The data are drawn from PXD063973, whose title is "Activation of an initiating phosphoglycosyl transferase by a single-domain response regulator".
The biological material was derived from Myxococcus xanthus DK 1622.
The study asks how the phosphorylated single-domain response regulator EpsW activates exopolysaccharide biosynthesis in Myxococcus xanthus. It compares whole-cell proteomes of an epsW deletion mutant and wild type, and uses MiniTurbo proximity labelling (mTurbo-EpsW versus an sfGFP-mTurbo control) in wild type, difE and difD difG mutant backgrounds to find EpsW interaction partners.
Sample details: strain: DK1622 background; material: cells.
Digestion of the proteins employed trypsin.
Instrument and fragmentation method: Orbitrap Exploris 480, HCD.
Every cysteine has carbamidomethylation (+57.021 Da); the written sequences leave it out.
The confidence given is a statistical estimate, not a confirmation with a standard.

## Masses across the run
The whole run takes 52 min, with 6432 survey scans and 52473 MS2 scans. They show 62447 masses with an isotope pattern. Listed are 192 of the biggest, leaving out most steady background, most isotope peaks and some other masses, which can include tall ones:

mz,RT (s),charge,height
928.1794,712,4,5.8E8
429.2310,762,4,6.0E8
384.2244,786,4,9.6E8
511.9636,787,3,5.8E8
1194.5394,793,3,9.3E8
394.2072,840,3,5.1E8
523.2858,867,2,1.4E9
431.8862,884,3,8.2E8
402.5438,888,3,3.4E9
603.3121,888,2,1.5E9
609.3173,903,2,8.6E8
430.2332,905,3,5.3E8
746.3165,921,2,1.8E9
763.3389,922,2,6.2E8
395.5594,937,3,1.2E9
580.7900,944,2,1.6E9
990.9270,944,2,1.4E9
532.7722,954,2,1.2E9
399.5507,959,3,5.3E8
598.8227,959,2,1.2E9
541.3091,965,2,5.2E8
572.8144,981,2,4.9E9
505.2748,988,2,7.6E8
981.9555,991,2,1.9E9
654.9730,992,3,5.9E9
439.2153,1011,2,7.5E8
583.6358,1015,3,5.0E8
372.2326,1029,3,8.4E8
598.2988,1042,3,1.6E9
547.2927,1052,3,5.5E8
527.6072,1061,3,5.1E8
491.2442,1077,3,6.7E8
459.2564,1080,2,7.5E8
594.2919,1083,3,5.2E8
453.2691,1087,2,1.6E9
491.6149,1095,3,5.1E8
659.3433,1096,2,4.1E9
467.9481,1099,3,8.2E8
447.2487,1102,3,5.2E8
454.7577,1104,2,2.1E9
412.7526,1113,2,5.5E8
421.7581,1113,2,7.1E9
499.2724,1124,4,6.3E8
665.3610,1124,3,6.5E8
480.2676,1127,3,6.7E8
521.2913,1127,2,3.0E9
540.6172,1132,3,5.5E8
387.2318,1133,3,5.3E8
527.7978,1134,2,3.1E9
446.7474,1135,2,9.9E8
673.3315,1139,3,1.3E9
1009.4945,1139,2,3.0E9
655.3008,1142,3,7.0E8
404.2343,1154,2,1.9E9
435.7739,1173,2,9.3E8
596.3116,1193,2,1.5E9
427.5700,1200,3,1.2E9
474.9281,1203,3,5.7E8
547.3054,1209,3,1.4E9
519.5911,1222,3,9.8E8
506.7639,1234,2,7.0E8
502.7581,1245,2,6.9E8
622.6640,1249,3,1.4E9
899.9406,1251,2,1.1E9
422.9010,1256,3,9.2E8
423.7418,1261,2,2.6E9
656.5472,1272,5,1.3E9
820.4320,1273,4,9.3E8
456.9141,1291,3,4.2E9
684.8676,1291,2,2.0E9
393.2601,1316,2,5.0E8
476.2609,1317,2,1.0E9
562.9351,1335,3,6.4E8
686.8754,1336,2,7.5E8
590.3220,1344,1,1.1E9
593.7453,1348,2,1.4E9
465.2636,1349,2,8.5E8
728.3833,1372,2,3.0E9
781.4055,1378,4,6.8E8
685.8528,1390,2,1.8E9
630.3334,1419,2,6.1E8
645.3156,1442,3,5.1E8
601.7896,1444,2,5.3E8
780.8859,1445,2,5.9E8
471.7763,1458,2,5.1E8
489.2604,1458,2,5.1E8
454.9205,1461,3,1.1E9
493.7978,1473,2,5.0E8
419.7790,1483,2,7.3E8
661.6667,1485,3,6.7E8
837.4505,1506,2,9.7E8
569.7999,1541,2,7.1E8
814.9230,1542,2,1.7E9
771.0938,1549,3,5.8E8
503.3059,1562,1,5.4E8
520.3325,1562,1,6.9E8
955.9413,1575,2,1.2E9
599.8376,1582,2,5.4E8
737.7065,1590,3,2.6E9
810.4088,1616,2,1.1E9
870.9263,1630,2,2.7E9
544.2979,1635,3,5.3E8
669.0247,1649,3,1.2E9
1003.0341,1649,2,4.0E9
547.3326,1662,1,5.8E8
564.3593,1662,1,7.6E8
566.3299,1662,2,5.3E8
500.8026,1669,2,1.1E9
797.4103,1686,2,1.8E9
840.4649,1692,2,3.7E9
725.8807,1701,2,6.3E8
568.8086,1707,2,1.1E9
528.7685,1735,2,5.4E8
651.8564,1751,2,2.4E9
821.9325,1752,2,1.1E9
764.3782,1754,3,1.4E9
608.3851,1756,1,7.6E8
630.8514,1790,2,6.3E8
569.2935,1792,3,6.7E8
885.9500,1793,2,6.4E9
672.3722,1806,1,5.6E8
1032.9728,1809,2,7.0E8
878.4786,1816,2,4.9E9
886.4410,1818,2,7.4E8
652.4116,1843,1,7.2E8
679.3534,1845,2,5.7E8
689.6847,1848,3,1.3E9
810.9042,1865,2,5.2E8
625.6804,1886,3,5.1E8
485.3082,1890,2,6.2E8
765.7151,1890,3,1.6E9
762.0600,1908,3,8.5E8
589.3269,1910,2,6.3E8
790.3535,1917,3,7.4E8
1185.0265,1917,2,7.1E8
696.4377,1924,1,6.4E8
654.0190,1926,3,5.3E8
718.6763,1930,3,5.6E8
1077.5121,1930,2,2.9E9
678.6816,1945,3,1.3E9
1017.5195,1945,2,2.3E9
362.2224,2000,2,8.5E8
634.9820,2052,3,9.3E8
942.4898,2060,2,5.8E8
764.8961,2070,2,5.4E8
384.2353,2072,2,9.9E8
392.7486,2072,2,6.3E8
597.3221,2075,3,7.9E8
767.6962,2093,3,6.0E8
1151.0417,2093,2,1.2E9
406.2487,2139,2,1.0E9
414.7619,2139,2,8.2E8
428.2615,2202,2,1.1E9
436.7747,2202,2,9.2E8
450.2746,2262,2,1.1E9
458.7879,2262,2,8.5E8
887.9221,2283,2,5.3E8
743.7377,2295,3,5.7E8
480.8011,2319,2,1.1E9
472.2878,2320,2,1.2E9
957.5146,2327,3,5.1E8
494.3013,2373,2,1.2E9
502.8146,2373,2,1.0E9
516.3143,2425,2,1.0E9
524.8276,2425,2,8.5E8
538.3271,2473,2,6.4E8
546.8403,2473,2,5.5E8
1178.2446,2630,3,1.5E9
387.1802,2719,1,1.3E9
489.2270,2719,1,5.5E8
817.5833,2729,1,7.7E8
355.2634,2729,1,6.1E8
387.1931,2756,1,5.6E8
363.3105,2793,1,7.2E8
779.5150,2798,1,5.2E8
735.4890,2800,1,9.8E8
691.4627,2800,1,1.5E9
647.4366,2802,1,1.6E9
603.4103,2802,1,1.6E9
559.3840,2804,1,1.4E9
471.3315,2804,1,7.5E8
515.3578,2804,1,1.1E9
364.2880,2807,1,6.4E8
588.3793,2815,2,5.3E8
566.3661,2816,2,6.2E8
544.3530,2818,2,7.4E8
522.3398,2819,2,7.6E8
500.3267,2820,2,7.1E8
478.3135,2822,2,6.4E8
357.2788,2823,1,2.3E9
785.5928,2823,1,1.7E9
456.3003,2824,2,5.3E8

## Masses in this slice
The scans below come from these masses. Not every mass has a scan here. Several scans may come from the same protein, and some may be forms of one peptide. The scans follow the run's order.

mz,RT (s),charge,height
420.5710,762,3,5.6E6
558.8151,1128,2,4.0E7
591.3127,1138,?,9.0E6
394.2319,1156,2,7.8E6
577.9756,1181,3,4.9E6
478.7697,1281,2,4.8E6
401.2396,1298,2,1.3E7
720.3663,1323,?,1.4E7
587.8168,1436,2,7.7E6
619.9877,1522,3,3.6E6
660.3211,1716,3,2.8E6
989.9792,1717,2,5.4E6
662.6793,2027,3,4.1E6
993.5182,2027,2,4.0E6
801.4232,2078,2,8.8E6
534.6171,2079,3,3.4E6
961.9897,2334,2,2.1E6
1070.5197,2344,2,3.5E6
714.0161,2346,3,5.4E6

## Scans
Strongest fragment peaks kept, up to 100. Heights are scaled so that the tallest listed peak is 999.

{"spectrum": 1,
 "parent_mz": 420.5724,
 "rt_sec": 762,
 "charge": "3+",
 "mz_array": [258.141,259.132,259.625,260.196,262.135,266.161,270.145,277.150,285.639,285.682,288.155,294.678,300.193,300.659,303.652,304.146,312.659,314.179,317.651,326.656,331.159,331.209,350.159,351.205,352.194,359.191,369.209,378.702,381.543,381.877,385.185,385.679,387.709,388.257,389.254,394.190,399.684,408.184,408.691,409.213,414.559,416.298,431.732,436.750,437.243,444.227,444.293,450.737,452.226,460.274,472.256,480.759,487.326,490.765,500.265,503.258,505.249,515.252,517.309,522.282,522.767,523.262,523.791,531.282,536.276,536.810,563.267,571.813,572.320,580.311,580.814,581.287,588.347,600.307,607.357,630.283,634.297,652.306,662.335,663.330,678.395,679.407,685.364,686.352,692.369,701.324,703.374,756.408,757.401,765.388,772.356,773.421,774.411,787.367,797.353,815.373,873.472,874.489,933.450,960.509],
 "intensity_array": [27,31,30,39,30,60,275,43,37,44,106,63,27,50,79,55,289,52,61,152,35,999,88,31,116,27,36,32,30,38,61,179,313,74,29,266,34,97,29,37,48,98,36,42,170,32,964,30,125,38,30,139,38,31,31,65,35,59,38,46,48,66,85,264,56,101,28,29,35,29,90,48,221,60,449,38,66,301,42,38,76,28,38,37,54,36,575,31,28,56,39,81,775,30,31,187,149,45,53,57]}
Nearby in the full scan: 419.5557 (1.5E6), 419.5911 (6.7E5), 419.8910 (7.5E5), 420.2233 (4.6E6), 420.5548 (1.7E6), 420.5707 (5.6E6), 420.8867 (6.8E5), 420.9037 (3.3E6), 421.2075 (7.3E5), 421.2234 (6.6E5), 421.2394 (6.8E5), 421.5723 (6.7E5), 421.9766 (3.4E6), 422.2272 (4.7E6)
Top hit: VVTSVAN(deam)GDLKR
Confidence: 0.90
Could also be: -
Fragment annotation: 266.16 is y4++; 270.15 is int VTS-H2O; 288.16 is int VTS; 294.68 is y5++; 300.19 is b3+; 352.19 is y6++; 359.19 is int TSVA; 369.21 is b4-H2O+; 378.70 is y7-H2O++; 387.71 is y7++; 416.30 is y3+; 437.24 is y8++; 480.76 is y9++; 522.28 is y10-H2O++; 522.77 is y10-NH3++; 531.28 is y10++; 571.81 is y11-H2O++; 580.81 is y11++; 588.35 is y5+; 685.36 is y6-H2O+; 686.35 is y6-NH3+; 703.37 is y6+; 756.41 is y7-H2O+; 774.41 is y7+; 873.47 is y8+; 960.51 is y9+

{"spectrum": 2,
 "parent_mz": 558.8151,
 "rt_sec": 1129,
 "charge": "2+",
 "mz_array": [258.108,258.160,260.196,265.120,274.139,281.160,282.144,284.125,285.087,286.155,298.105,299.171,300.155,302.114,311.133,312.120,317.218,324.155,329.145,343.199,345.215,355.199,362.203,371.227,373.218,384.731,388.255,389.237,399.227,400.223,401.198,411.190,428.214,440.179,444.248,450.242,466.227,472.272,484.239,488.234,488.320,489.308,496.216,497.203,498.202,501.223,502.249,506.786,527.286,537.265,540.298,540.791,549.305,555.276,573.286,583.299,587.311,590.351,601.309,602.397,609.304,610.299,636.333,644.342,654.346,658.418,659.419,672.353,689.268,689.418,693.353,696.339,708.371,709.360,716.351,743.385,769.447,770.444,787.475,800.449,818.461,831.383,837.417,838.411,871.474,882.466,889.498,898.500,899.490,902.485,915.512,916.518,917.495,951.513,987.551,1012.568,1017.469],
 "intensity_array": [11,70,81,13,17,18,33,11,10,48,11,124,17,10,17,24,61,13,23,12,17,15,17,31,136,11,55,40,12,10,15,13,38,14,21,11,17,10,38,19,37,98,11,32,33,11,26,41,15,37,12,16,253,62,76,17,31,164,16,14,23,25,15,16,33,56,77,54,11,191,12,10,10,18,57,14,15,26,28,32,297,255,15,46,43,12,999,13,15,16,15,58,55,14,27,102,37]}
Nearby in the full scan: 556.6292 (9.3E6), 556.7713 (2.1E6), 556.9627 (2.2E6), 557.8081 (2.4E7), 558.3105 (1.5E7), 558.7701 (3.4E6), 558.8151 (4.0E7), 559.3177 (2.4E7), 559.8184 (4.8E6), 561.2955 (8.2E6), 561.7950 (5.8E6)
Top hit: NIAEVTTAVAK
Confidence: 0.99
Could also be: -
Fragment annotation: 274.14 is int TTA; 281.16 is b3-H2O+; 282.14 is b3-NH3+; 299.17 is b3+; 300.16 is int AEV; 317.22 is y3+; 343.20 is int TAVA; 345.22 is y7++; 371.23 is y4-NH3+; 388.26 is y4+; 411.19 is b4-NH3+; 428.21 is b4+; 472.27 is y5-NH3+; 489.31 is y5+; 527.29 is b5+; 590.35 is y6+; 689.42 is y7+; 800.45 is y8-H2O+; 818.46 is y8+; 882.47 is b9-NH3+; 889.50 is y9+; 899.49 is b9+
Probable second peptide in the scan: VWDEVDPTR/2 at m/z 558.77, with 286.16 is b2+; 373.22 is y3+; 587.31 is y5+; 831.38 is y7+; 1017.47 is y8+

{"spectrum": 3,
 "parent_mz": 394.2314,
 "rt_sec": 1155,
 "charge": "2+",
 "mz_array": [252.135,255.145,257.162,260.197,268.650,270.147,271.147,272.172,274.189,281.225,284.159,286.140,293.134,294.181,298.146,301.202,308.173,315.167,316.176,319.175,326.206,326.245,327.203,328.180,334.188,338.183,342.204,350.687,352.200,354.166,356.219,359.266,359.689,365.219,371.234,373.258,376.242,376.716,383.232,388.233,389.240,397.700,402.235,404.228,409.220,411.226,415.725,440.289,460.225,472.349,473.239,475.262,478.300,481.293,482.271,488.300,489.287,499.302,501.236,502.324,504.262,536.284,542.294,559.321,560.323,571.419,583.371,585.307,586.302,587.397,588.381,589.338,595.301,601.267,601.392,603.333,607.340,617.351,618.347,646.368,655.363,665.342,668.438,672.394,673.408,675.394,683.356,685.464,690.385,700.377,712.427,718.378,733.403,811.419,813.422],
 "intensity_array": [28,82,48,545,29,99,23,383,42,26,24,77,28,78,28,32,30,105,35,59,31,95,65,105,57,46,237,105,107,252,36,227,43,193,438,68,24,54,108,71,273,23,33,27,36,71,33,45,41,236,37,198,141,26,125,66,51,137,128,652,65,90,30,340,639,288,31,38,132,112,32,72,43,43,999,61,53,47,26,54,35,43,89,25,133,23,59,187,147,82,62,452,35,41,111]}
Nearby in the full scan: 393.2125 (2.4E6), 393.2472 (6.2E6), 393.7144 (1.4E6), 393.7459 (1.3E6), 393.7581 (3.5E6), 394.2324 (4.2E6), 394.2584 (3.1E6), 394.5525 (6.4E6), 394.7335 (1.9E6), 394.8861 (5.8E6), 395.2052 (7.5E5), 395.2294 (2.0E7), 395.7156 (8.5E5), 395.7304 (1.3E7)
Top hit: not identified
Seems to contain ions of: LTHPSFQVPR/3 at m/z 394.55, with 272.17 is y2+; 352.20 is b3+; 499.30 is y4+; 536.28 is b5+; 646.37 is y5+; 683.36 is b6+; 733.40 is y6+

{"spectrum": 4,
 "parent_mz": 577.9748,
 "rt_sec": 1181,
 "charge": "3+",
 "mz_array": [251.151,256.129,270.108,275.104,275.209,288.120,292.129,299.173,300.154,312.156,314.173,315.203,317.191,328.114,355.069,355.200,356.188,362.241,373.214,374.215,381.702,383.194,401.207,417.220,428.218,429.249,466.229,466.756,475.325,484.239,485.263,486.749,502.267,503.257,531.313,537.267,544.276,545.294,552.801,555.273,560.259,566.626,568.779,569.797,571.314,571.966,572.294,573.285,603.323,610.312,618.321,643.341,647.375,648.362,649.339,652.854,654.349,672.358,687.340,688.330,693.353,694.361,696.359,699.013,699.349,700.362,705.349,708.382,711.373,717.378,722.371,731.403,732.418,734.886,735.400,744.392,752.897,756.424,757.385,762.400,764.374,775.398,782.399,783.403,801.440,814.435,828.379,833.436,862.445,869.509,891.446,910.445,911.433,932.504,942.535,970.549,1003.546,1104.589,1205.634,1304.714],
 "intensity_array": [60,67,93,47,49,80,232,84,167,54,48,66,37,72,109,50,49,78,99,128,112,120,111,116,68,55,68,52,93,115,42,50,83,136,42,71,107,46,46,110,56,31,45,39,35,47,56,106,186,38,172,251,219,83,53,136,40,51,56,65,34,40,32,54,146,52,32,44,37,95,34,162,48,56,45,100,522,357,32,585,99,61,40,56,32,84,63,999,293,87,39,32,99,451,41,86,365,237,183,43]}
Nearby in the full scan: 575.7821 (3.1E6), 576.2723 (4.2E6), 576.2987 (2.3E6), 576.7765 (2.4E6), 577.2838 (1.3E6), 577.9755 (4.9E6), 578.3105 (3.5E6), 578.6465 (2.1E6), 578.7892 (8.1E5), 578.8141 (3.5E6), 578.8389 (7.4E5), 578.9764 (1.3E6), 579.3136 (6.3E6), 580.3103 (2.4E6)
Top hit: NIAEVTTAVAN(deam)GDLSKK
Confidence: 0.99
Could also be: -
Fragment annotation: 275.21 is y2+; 299.17 is b3+; 300.15 is int AEV; 314.17 is int IAE; 362.24 is y3+; 381.70 is y7++; 401.21 is int AEVT; 417.22 is y8++; 428.22 is b4+; 466.76 is y9++; 475.33 is y4+; 502.27 is y10++; 544.28 is y11-NH3++; 552.80 is y11++; 571.97 is precursor-H2O+++; 572.29 is precursor-NH3+++; 603.32 is y12++; 610.31 is b6-H2O+; 647.38 is y6+; 652.85 is y13++; 708.38 is y14-H2O++; 711.37 is b7-H2O+; 717.38 is y14++; 744.39 is y7-H2O+; 752.90 is y15++; 762.40 is y7+; 782.40 is b8-H2O+; 783.40 is b8-NH3+; 833.44 is y8+; 932.50 is y9+; 1003.55 is y10+; 1104.59 is y11+; 1205.63 is y12+; 1304.71 is y13+

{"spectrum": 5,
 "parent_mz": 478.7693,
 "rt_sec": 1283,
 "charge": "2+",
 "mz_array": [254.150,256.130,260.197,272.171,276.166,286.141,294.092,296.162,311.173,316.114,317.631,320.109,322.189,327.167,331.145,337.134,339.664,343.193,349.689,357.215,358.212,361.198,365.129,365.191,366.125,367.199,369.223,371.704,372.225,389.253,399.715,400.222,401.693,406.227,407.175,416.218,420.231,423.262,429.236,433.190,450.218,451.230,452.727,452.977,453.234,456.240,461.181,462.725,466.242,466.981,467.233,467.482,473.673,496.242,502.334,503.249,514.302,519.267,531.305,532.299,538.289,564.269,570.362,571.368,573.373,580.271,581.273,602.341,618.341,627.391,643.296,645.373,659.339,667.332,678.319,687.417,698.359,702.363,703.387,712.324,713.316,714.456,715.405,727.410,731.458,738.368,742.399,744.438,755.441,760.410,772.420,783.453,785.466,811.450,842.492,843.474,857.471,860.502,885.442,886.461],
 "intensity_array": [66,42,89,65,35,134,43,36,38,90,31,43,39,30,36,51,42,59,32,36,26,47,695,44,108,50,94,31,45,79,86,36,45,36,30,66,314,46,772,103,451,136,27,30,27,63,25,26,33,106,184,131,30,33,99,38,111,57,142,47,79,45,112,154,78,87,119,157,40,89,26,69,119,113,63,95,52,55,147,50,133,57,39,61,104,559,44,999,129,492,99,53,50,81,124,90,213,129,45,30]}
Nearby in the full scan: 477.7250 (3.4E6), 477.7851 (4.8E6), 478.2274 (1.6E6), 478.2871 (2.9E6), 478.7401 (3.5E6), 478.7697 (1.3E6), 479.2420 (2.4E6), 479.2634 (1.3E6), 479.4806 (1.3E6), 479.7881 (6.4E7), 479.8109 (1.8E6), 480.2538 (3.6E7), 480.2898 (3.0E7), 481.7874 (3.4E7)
Top hit: VPGTAGIWR
Confidence: 0.99
Could also be: -
Fragment annotation: 254.15 is b3+; 256.13 is int PGT; 327.17 is int PGTA; 343.19 is y6-H2O++; 361.20 is y2+; 371.70 is y7-H2O++; 420.23 is y8-H2O++; 429.24 is y8++; 531.31 is y4+; 602.34 is y5+; 703.39 is y6+; 742.40 is y7-H2O+; 760.41 is y7+; 857.47 is y8+
Probable second peptide in the scan: AFAEDYLK/2 at m/z 478.74, with 260.20 is y2+; 423.26 is y3+; 538.29 is y4+; 667.33 is y5+; 738.37 is y6+; 885.44 is y7+

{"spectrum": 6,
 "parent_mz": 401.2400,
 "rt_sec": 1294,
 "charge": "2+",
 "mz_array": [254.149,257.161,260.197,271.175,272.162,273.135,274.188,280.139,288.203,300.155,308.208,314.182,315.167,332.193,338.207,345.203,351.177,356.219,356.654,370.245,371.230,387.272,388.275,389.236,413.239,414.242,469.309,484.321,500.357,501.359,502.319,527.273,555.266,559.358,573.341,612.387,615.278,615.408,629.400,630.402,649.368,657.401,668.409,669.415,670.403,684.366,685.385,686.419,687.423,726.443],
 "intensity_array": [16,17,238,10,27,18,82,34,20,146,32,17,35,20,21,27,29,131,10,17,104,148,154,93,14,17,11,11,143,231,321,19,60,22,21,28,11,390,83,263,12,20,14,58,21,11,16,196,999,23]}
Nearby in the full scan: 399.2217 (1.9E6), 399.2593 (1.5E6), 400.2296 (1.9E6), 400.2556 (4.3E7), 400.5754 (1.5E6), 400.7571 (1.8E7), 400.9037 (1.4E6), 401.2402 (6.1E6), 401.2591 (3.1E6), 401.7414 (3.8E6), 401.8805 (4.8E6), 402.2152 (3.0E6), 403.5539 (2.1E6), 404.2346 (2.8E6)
Top hit: GEILELK
Confidence: 0.95
Could also be: -
Fragment annotation: 260.20 is y2+; 272.16 is a3+; 300.16 is b3+; 308.21 is y5++; 338.21 is int EIL-H2O; 356.22 is int EIL; 371.23 is y3-H2O+; 389.24 is y3+; 413.24 is b4+; 502.32 is y4+; 615.41 is y5+; 726.44 is y6-H2O+
Probable second peptide in the scan: AHAAFGFGLQGK/3 at m/z 401.88, with 280.14 is b3+; 332.19 is y3+; 351.18 is b4+; 555.27 is b6+; 649.37 is y6+

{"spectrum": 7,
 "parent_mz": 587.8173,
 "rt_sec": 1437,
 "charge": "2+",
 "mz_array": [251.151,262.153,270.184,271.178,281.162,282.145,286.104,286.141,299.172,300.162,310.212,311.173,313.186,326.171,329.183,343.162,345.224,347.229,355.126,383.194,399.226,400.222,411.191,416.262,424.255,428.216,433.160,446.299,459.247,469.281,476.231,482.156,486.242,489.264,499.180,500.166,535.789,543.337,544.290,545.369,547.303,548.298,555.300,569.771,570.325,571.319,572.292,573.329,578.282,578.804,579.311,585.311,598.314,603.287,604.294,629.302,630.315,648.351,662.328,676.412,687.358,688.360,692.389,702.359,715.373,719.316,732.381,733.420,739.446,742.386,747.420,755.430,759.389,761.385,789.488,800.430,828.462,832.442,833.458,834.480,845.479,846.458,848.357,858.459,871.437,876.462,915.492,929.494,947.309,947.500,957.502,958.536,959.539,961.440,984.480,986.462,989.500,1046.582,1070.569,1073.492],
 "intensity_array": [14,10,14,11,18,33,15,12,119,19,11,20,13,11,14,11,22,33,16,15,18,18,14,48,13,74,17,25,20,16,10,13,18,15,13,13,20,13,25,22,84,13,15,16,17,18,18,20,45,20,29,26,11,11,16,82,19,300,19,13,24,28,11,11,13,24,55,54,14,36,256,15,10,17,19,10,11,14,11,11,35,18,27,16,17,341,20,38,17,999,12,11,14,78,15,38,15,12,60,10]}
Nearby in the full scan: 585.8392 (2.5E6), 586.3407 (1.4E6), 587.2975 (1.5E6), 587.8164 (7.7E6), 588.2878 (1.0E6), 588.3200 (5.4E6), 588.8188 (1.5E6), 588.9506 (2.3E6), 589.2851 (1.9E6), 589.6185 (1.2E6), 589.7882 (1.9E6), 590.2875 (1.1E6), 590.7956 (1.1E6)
Top hit: NIAEVTMAVAR
Confidence: 0.99
Could also be: -
Fragment annotation: 271.18 is a3+; 281.16 is b3-H2O+; 282.15 is b3-NH3+; 299.17 is b3+; 345.22 is y3+; 400.22 is a4+; 411.19 is b4-NH3+; 416.26 is y4+; 428.22 is b4+; 547.30 is y5+; 648.35 is y6+; 747.42 is y7+; 858.46 is y8-H2O+; 876.46 is y8+; 947.50 is y9+

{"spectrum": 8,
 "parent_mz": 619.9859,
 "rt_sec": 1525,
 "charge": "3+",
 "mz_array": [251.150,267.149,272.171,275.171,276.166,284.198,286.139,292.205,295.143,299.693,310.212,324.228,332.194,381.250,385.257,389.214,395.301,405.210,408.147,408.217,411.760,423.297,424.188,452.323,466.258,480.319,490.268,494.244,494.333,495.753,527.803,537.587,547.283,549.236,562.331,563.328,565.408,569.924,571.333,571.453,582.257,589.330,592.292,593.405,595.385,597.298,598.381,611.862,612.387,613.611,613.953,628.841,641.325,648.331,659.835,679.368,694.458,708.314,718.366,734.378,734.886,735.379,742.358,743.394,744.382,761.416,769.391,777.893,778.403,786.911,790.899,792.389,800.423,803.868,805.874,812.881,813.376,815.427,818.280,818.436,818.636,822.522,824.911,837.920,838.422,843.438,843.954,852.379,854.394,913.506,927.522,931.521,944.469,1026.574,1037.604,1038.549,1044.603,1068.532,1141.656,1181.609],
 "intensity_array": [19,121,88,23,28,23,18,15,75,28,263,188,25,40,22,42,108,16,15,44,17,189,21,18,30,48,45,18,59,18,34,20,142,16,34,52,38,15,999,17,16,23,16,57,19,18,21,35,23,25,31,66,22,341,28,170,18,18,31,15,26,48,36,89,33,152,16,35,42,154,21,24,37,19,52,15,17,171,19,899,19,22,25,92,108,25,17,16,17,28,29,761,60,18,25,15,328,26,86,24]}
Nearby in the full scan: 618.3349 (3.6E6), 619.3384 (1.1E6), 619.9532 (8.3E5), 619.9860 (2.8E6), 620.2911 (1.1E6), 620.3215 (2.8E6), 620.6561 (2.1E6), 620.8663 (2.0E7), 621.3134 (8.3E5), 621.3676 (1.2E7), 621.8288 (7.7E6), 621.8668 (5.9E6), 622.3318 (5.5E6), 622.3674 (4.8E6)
Top hit: GDLSQTMALEVDGRPLR
Confidence: 0.90
Could also be: -
Fragment annotation: 286.14 is b3+; 299.69 is y5++; 385.26 is y3+; 527.80 is y9++; 563.33 is y10++; 598.38 is y5+; 628.84 is y11++; 679.37 is y12++; 734.89 is y13-NH3++; 743.39 is y13++; 778.40 is y14-NH3++; 786.91 is y14++
Probable second peptide in the scan: VPILGITGTGGAGK/2 at m/z 620.87, with 275.17 is y3+; 310.21 is b3+; 332.19 is y4+; 389.21 is y5+; 423.30 is b4+; 480.32 is b5+; 547.28 is y7+; 593.41 is b6+; 648.33 is y8+; 761.42 is y9+; 818.44 is y10+; 931.52 is y11+; 1037.60 is b12+; 1044.60 is y12+; 1141.66 is y13+

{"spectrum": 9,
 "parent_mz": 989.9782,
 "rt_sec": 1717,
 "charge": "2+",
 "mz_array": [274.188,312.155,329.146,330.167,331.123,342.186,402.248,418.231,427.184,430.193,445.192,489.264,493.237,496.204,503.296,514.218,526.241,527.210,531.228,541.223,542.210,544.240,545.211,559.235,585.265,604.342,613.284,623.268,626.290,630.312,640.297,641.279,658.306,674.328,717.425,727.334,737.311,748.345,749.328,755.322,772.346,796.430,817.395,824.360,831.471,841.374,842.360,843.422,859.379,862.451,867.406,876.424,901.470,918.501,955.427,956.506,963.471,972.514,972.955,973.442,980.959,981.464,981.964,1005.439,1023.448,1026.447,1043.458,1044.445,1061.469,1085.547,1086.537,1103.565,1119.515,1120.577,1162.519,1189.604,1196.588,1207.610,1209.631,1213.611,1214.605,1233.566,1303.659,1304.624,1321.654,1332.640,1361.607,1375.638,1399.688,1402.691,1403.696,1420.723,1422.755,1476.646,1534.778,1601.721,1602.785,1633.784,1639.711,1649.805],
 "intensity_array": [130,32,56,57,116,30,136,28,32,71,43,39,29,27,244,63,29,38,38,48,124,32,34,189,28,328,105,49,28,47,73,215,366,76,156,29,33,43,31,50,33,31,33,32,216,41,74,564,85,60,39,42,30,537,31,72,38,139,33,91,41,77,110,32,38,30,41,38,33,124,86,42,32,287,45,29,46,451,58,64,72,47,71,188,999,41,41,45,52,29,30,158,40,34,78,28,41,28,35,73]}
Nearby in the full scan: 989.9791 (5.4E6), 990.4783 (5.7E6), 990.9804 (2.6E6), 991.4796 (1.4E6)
Top hit: DLTDNVNSMASNLTTQVR
Confidence: 0.99
Could also be: -
Fragment annotation: 274.19 is y2+; 312.16 is b3-H2O+; 329.15 is int DNV; 330.17 is b3+; 331.12 is int TDN; 402.25 is y3+; 427.18 is b4-H2O+; 430.19 is int TDNV; 445.19 is b4+; 503.30 is y4+; 541.22 is b5-H2O+; 542.21 is b5-NH3+; 559.24 is b5+; 604.34 is y5+; 630.31 is a6+; 640.30 is b6-H2O+; 641.28 is b6-NH3+; 658.31 is b6+; 717.43 is y6+; 755.32 is b7-NH3+; 772.35 is b7+; 831.47 is y7+; 841.37 is b8-H2O+; 842.36 is b8-NH3+; 859.38 is b8+; 867.41 is y16-NH3++; 901.47 is y8-NH3+; 918.50 is y8+; 972.51 is y9-NH3+; 981.46 is precursor-NH3++; 981.96 is precursor-NH3++ M+1; 1043.46 is b10-H2O+; 1044.45 is b10-NH3+; 1061.47 is b10+; 1103.57 is y10-NH3+; 1120.58 is y10+; 1189.60 is y11-H2O+; 1207.61 is y11+; 1303.66 is y12-H2O+; 1304.62 is y12-NH3+; 1321.65 is y12+; 1403.70 is y13-NH3+; 1420.72 is y13+; 1534.78 is y14+; 1649.81 is y15+

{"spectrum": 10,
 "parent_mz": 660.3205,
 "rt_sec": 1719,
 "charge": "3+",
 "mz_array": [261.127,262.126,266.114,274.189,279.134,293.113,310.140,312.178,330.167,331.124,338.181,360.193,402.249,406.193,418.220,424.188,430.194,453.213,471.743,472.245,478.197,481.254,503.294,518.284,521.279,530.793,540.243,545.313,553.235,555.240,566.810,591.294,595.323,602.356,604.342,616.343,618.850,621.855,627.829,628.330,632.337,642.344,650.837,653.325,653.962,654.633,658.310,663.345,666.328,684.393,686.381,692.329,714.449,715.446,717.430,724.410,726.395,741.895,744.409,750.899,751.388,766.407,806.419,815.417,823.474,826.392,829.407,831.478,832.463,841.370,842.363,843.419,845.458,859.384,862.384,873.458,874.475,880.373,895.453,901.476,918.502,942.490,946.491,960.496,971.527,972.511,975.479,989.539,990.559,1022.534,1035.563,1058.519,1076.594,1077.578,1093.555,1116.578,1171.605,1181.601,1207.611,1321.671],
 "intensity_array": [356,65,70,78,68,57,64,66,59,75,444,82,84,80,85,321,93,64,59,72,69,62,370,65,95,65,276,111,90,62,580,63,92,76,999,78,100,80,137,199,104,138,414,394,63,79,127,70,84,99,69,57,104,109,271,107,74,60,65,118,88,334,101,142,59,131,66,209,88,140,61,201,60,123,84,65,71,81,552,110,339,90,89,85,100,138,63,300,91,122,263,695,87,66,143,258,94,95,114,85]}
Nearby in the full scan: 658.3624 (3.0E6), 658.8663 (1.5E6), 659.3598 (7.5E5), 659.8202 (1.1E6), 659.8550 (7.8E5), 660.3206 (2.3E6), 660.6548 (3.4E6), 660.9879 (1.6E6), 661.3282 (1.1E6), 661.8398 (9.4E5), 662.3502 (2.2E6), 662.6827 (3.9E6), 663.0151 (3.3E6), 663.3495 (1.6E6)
The same neutral mass as scan 9, at another charge and at about the same time. The peaks in common include scan 9's y3+, y4+, y5+, y6+, y7+, y8+, y11+ and y12+.
Top hit: DLTDNVNSMASNLTTQVR
Confidence: 0.99
Could also be: -
Fragment annotation: 274.19 is y2+; 330.17 is b3+; 331.12 is int TDN; 402.25 is y3+; 430.19 is int TDNV; 503.29 is y4+; 604.34 is y5+; 658.31 is b6+; 717.43 is y6+; 831.48 is y7+; 841.37 is b8-H2O+; 842.36 is b8-NH3+; 859.38 is b8+; 901.48 is y8-NH3+; 918.50 is y8+; 971.53 is y9-H2O+; 972.51 is y9-NH3+; 989.54 is y9+; 1207.61 is y11+; 1321.67 is y12+

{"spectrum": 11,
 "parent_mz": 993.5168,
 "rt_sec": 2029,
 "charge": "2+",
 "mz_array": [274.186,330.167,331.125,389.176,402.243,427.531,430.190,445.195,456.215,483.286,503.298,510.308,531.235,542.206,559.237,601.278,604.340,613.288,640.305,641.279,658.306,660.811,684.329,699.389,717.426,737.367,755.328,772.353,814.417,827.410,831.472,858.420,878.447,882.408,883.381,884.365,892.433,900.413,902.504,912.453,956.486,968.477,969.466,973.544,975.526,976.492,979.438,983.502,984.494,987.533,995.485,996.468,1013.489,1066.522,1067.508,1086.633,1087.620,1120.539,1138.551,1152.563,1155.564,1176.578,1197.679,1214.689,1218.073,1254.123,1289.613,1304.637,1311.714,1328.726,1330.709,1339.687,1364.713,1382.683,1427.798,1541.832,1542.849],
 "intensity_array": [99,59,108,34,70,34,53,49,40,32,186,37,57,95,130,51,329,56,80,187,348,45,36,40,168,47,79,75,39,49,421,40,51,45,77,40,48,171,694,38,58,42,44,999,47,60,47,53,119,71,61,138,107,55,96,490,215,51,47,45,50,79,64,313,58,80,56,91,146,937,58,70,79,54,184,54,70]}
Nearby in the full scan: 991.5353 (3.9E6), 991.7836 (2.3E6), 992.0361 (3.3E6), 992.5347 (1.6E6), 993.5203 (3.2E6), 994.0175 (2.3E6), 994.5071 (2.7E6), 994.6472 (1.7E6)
Top hit: DLTDNVNQLAANLTTQVR
Confidence: 0.99
Could also be: -
Fragment annotation: 274.19 is y2+; 330.17 is b3+; 331.13 is int TDN; 402.24 is y3+; 445.20 is b4+; 503.30 is y4+; 542.21 is b5-NH3+; 559.24 is b5+; 604.34 is y5+; 640.31 is b6-H2O+; 641.28 is b6-NH3+; 658.31 is b6+; 717.43 is y6+; 755.33 is b7-NH3+; 772.35 is b7+; 831.47 is y7+; 882.41 is b8-H2O+; 883.38 is b8-NH3+; 900.41 is b8+; 902.50 is y8+; 973.54 is y9+; 984.49 is precursor-H2O++; 995.49 is b9-H2O+; 996.47 is b9-NH3+; 1013.49 is b9+; 1066.52 is b10-H2O+; 1067.51 is b10-NH3+; 1086.63 is y10+; 1138.55 is b11-NH3+; 1155.56 is b11+; 1197.68 is y11-NH3+; 1214.69 is y11+; 1311.71 is y12-NH3+; 1328.73 is y12+; 1382.68 is b13+; 1427.80 is y13+; 1541.83 is y14+

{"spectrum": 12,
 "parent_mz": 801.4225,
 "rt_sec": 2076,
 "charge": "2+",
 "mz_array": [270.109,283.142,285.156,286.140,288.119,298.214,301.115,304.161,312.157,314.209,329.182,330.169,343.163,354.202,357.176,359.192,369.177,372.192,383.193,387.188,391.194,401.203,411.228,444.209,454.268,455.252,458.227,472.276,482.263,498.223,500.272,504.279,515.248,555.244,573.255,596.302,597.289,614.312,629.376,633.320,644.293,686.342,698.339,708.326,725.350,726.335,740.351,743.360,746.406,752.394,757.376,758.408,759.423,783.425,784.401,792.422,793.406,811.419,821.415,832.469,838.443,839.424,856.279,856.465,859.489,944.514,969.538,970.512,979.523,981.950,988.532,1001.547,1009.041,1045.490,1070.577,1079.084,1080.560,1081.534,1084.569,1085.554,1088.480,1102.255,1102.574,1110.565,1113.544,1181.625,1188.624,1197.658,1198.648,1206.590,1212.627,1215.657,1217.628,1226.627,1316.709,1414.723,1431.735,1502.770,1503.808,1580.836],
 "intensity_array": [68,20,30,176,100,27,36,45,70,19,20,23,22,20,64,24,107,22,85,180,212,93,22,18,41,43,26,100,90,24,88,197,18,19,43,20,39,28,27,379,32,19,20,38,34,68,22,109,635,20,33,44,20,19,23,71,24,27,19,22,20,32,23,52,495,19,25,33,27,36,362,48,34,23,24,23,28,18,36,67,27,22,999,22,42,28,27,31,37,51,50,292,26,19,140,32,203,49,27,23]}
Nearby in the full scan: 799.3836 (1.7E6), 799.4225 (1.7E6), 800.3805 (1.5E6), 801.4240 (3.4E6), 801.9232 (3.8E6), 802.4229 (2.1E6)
Top hit: VADTLNEIIELSER
Confidence: 0.99
Could also be: -
Fragment annotation: 270.11 is int ADT-H2O; 286.14 is b3+; 288.12 is int ADT; 304.16 is y2+; 312.16 is int DTL-H2O; 329.18 is int TLN; 330.17 is int DTL; 357.18 is int LNE; 359.19 is a4+; 369.18 is b4-H2O+; 387.19 is b4+; 391.19 is y3+; 401.20 is int ADTL; 444.21 is int DTLN; 458.23 is int TLNE; 472.28 is a5+; 482.26 is b5-H2O+; 500.27 is b5+; 504.28 is y4+; 596.30 is b6-H2O+; 597.29 is b6-NH3+; 614.31 is b6+; 633.32 is y5+; 725.35 is b7-H2O+; 726.34 is b7-NH3+; 743.36 is b7+; 746.41 is y6+; 792.42 is precursor-H2O++; 859.49 is y7+; 988.53 is y8+; 1080.56 is b10-H2O+; 1081.53 is b10-NH3+; 1084.57 is y9-H2O+; 1085.55 is y9-NH3+; 1102.57 is y9+; 1197.66 is y10-H2O+; 1215.66 is y10+; 1316.71 is y11+; 1431.74 is y12+; 1502.77 is y13+

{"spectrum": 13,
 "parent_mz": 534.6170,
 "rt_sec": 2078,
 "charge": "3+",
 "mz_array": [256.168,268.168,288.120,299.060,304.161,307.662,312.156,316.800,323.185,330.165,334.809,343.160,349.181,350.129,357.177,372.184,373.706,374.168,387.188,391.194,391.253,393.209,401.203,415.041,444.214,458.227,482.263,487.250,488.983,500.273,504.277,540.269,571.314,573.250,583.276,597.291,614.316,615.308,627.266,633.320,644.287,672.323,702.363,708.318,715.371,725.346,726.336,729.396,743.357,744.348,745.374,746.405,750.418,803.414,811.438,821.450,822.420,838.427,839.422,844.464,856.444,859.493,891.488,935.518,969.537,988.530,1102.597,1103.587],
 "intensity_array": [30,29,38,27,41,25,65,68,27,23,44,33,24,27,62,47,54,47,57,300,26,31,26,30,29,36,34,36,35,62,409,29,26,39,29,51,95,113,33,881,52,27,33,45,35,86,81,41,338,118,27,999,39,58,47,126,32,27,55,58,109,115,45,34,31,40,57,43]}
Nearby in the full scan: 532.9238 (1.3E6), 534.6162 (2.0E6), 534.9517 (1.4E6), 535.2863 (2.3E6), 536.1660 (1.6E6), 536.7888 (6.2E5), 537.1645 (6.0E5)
The same neutral mass as scan 12, in a different charge state and at about the same time. The peaks in common include scan 12's b7+, y2+, y3+, y4+, y5+, y6+, y7+ and y8+.
Top hit: VADTLNEIIELSER
Confidence: 0.99
Could also be: -
Fragment annotation: 288.12 is int ADT; 304.16 is y2+; 312.16 is int DTL-H2O; 330.17 is int DTL; 357.18 is int LNE; 373.71 is y6++; 374.17 is y3-NH3+; 387.19 is b4+; 391.19 is y3+; 401.20 is int ADTL; 458.23 is int TLNE; 482.26 is b5-H2O+; 487.25 is y4-NH3+; 500.27 is b5+; 504.28 is y4+; 597.29 is b6-NH3+; 614.32 is b6+; 615.31 is y5-H2O+; 633.32 is y5+; 725.35 is b7-H2O+; 726.34 is b7-NH3+; 743.36 is b7+; 746.41 is y6+; 838.43 is b8-H2O+; 839.42 is b8-NH3+; 856.44 is b8+; 859.49 is y7+; 988.53 is y8+

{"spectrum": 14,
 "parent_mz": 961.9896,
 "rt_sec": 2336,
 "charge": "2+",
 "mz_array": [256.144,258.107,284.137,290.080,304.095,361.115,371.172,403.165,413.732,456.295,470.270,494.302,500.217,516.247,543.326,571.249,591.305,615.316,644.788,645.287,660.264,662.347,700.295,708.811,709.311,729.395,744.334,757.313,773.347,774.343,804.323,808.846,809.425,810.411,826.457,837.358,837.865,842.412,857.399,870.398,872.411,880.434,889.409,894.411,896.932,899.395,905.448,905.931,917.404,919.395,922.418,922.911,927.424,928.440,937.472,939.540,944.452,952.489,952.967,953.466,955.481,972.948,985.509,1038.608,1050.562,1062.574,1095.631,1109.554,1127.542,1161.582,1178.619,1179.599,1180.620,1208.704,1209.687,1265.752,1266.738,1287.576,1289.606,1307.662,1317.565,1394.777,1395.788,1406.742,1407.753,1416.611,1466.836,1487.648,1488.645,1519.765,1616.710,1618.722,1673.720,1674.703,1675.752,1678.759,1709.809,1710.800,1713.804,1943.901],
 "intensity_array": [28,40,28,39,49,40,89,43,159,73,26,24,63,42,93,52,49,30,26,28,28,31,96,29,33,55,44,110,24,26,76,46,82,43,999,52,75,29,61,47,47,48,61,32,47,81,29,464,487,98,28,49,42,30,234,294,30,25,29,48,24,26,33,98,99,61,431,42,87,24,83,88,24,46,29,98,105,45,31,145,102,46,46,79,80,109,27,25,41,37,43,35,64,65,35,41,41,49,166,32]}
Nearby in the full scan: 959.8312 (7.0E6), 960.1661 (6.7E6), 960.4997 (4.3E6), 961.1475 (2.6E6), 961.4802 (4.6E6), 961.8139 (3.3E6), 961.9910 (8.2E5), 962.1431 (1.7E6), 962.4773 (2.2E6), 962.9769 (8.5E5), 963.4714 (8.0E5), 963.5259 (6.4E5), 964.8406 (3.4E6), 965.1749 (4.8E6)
Top hit: LVN(deam)GMVEQLGAFASEVTR picked at isotope +1
Confidence: 0.75
Could also be: -
Fragment annotation: 516.25 is b5+; 591.31 is y5+; 615.32 is b6+; 662.35 is y6+; 809.43 is y7+; 872.41 is b8+; 937.47 is y9+; 952.49 is precursor-H2O++; 952.97 is precursor-NH3++; 953.47 is precursor-NH3++ M+1; 985.51 is b9+; 1050.56 is y10+; 1161.58 is y11-NH3+; 1178.62 is y11+; 1307.66 is y12+; 1406.74 is y13+; 1407.75 is y13+ M+1; 1519.77 is y14-H2O+; 1709.81 is y16+; 1710.80 is y16+ M+1

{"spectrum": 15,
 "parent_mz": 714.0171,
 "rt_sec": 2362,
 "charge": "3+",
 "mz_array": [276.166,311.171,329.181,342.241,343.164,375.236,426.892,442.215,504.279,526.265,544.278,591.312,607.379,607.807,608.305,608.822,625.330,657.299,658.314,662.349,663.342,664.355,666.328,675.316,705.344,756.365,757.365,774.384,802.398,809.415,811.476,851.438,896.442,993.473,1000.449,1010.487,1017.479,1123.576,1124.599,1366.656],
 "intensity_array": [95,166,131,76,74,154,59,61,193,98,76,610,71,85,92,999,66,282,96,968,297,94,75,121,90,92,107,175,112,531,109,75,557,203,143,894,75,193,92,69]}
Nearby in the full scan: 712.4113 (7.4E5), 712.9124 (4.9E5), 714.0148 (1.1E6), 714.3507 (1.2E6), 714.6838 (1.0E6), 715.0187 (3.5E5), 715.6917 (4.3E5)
Top hit: NTINTMVDQLNSFASEVTR
Confidence: 0.99
Could also be: -
Fragment annotation: 276.17 is y2+; 311.17 is b3-H2O+; 329.18 is b3+; 343.16 is int VDQ; 375.24 is y3+; 504.28 is y4+; 526.27 is b5-H2O+; 544.28 is b5+; 591.31 is y5+; 657.30 is b6-H2O+; 662.35 is y6+; 675.32 is b6+; 756.37 is b7-H2O+; 757.37 is b7-NH3+; 774.38 is b7+; 809.42 is y7+; 896.44 is y8+; 993.47 is y9-NH3+; 1000.45 is b9-NH3+; 1010.49 is y9+; 1017.48 is b9+; 1123.58 is y10+; 1366.66 is y12+

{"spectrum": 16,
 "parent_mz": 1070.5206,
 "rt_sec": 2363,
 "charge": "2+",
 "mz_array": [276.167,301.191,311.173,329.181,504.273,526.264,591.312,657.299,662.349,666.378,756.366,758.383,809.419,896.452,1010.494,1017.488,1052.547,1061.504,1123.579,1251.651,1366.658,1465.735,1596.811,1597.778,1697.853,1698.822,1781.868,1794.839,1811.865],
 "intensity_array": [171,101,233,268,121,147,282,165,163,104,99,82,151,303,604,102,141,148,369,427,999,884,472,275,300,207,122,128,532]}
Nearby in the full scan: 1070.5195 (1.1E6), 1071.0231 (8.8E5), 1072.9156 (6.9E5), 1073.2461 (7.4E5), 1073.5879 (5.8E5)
The same neutral mass as scan 15, at another charge and at about the same time. Shared peaks include scan 15's y2+, y5+, y6+, y7+, y8+, y9+, y10+ and y12+.
Top hit: NTINTMVDQLNSFASEVTR
Confidence: 0.99
Could also be: -
Fragment annotation: 276.17 is y2+; 301.19 is a3+; 311.17 is b3-H2O+; 329.18 is b3+; 526.26 is b5-H2O+; 591.31 is y5+; 657.30 is b6-H2O+; 662.35 is y6+; 756.37 is b7-H2O+; 809.42 is y7+; 896.45 is y8+; 1010.49 is y9+; 1123.58 is y10+; 1366.66 is y12+; 1465.74 is y13+; 1794.84 is y16-NH3+; 1811.87 is y16+

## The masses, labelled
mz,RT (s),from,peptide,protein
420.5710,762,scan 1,VVTSVAN(deam)GDLKR,histidine kinase (Q1DEE3)
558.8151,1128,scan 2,NIAEVTTAVAK,histidine kinase (Q1DEE3)
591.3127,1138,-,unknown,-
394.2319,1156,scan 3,unknown,-
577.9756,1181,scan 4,NIAEVTTAVAN(deam)GDLSKK,histidine kinase (Q1DEE3)
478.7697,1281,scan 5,VPGTAGIWR,histidine kinase (Q1DEE3)
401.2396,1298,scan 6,GEILELK,histidine kinase (Q1DEE3)
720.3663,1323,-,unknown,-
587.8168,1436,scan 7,NIAEVTMAVAR,histidine kinase (Q1DEE3)
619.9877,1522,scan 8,GDLSQTMALEVDGRPLR,histidine kinase (Q1DEE3)
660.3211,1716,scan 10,DLTDNVNSMASNLTTQVR,histidine kinase (Q1DEE3)
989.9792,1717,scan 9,DLTDNVNSMASNLTTQVR,histidine kinase (Q1DEE3)
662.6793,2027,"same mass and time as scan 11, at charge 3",DLTDNVNQLAANLTTQVR,histidine kinase (Q1DEE3)
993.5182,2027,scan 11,DLTDNVNQLAANLTTQVR,histidine kinase (Q1DEE3)
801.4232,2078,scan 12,VADTLNEIIELSER,histidine kinase (Q1DEE3)
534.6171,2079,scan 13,VADTLNEIIELSER,histidine kinase (Q1DEE3)
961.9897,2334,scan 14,LVN(deam)GMVEQLGAFASEVTR picked at isotope +1 (uncertain),"histidine kinase (Q1DEE3), if the peptide is right"
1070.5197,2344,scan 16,NTINTMVDQLNSFASEVTR,histidine kinase (Q1DEE3)
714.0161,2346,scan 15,NTINTMVDQLNSFASEVTR,histidine kinase (Q1DEE3)

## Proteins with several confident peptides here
- Scans 1, 2, 4, 5, 6, 7, 8, 9, 10, 11, 12, 13, 15 and 16: 11 peptides of histidine kinase (MXAN_0712, Q1DEE3). These scans cover residues 61-74, 136-152, 245-270, 314-324, 406-422, 590-600, 848-865, 870-881 and 931-957 of its 1967 residues. Scan 14 may belong here too.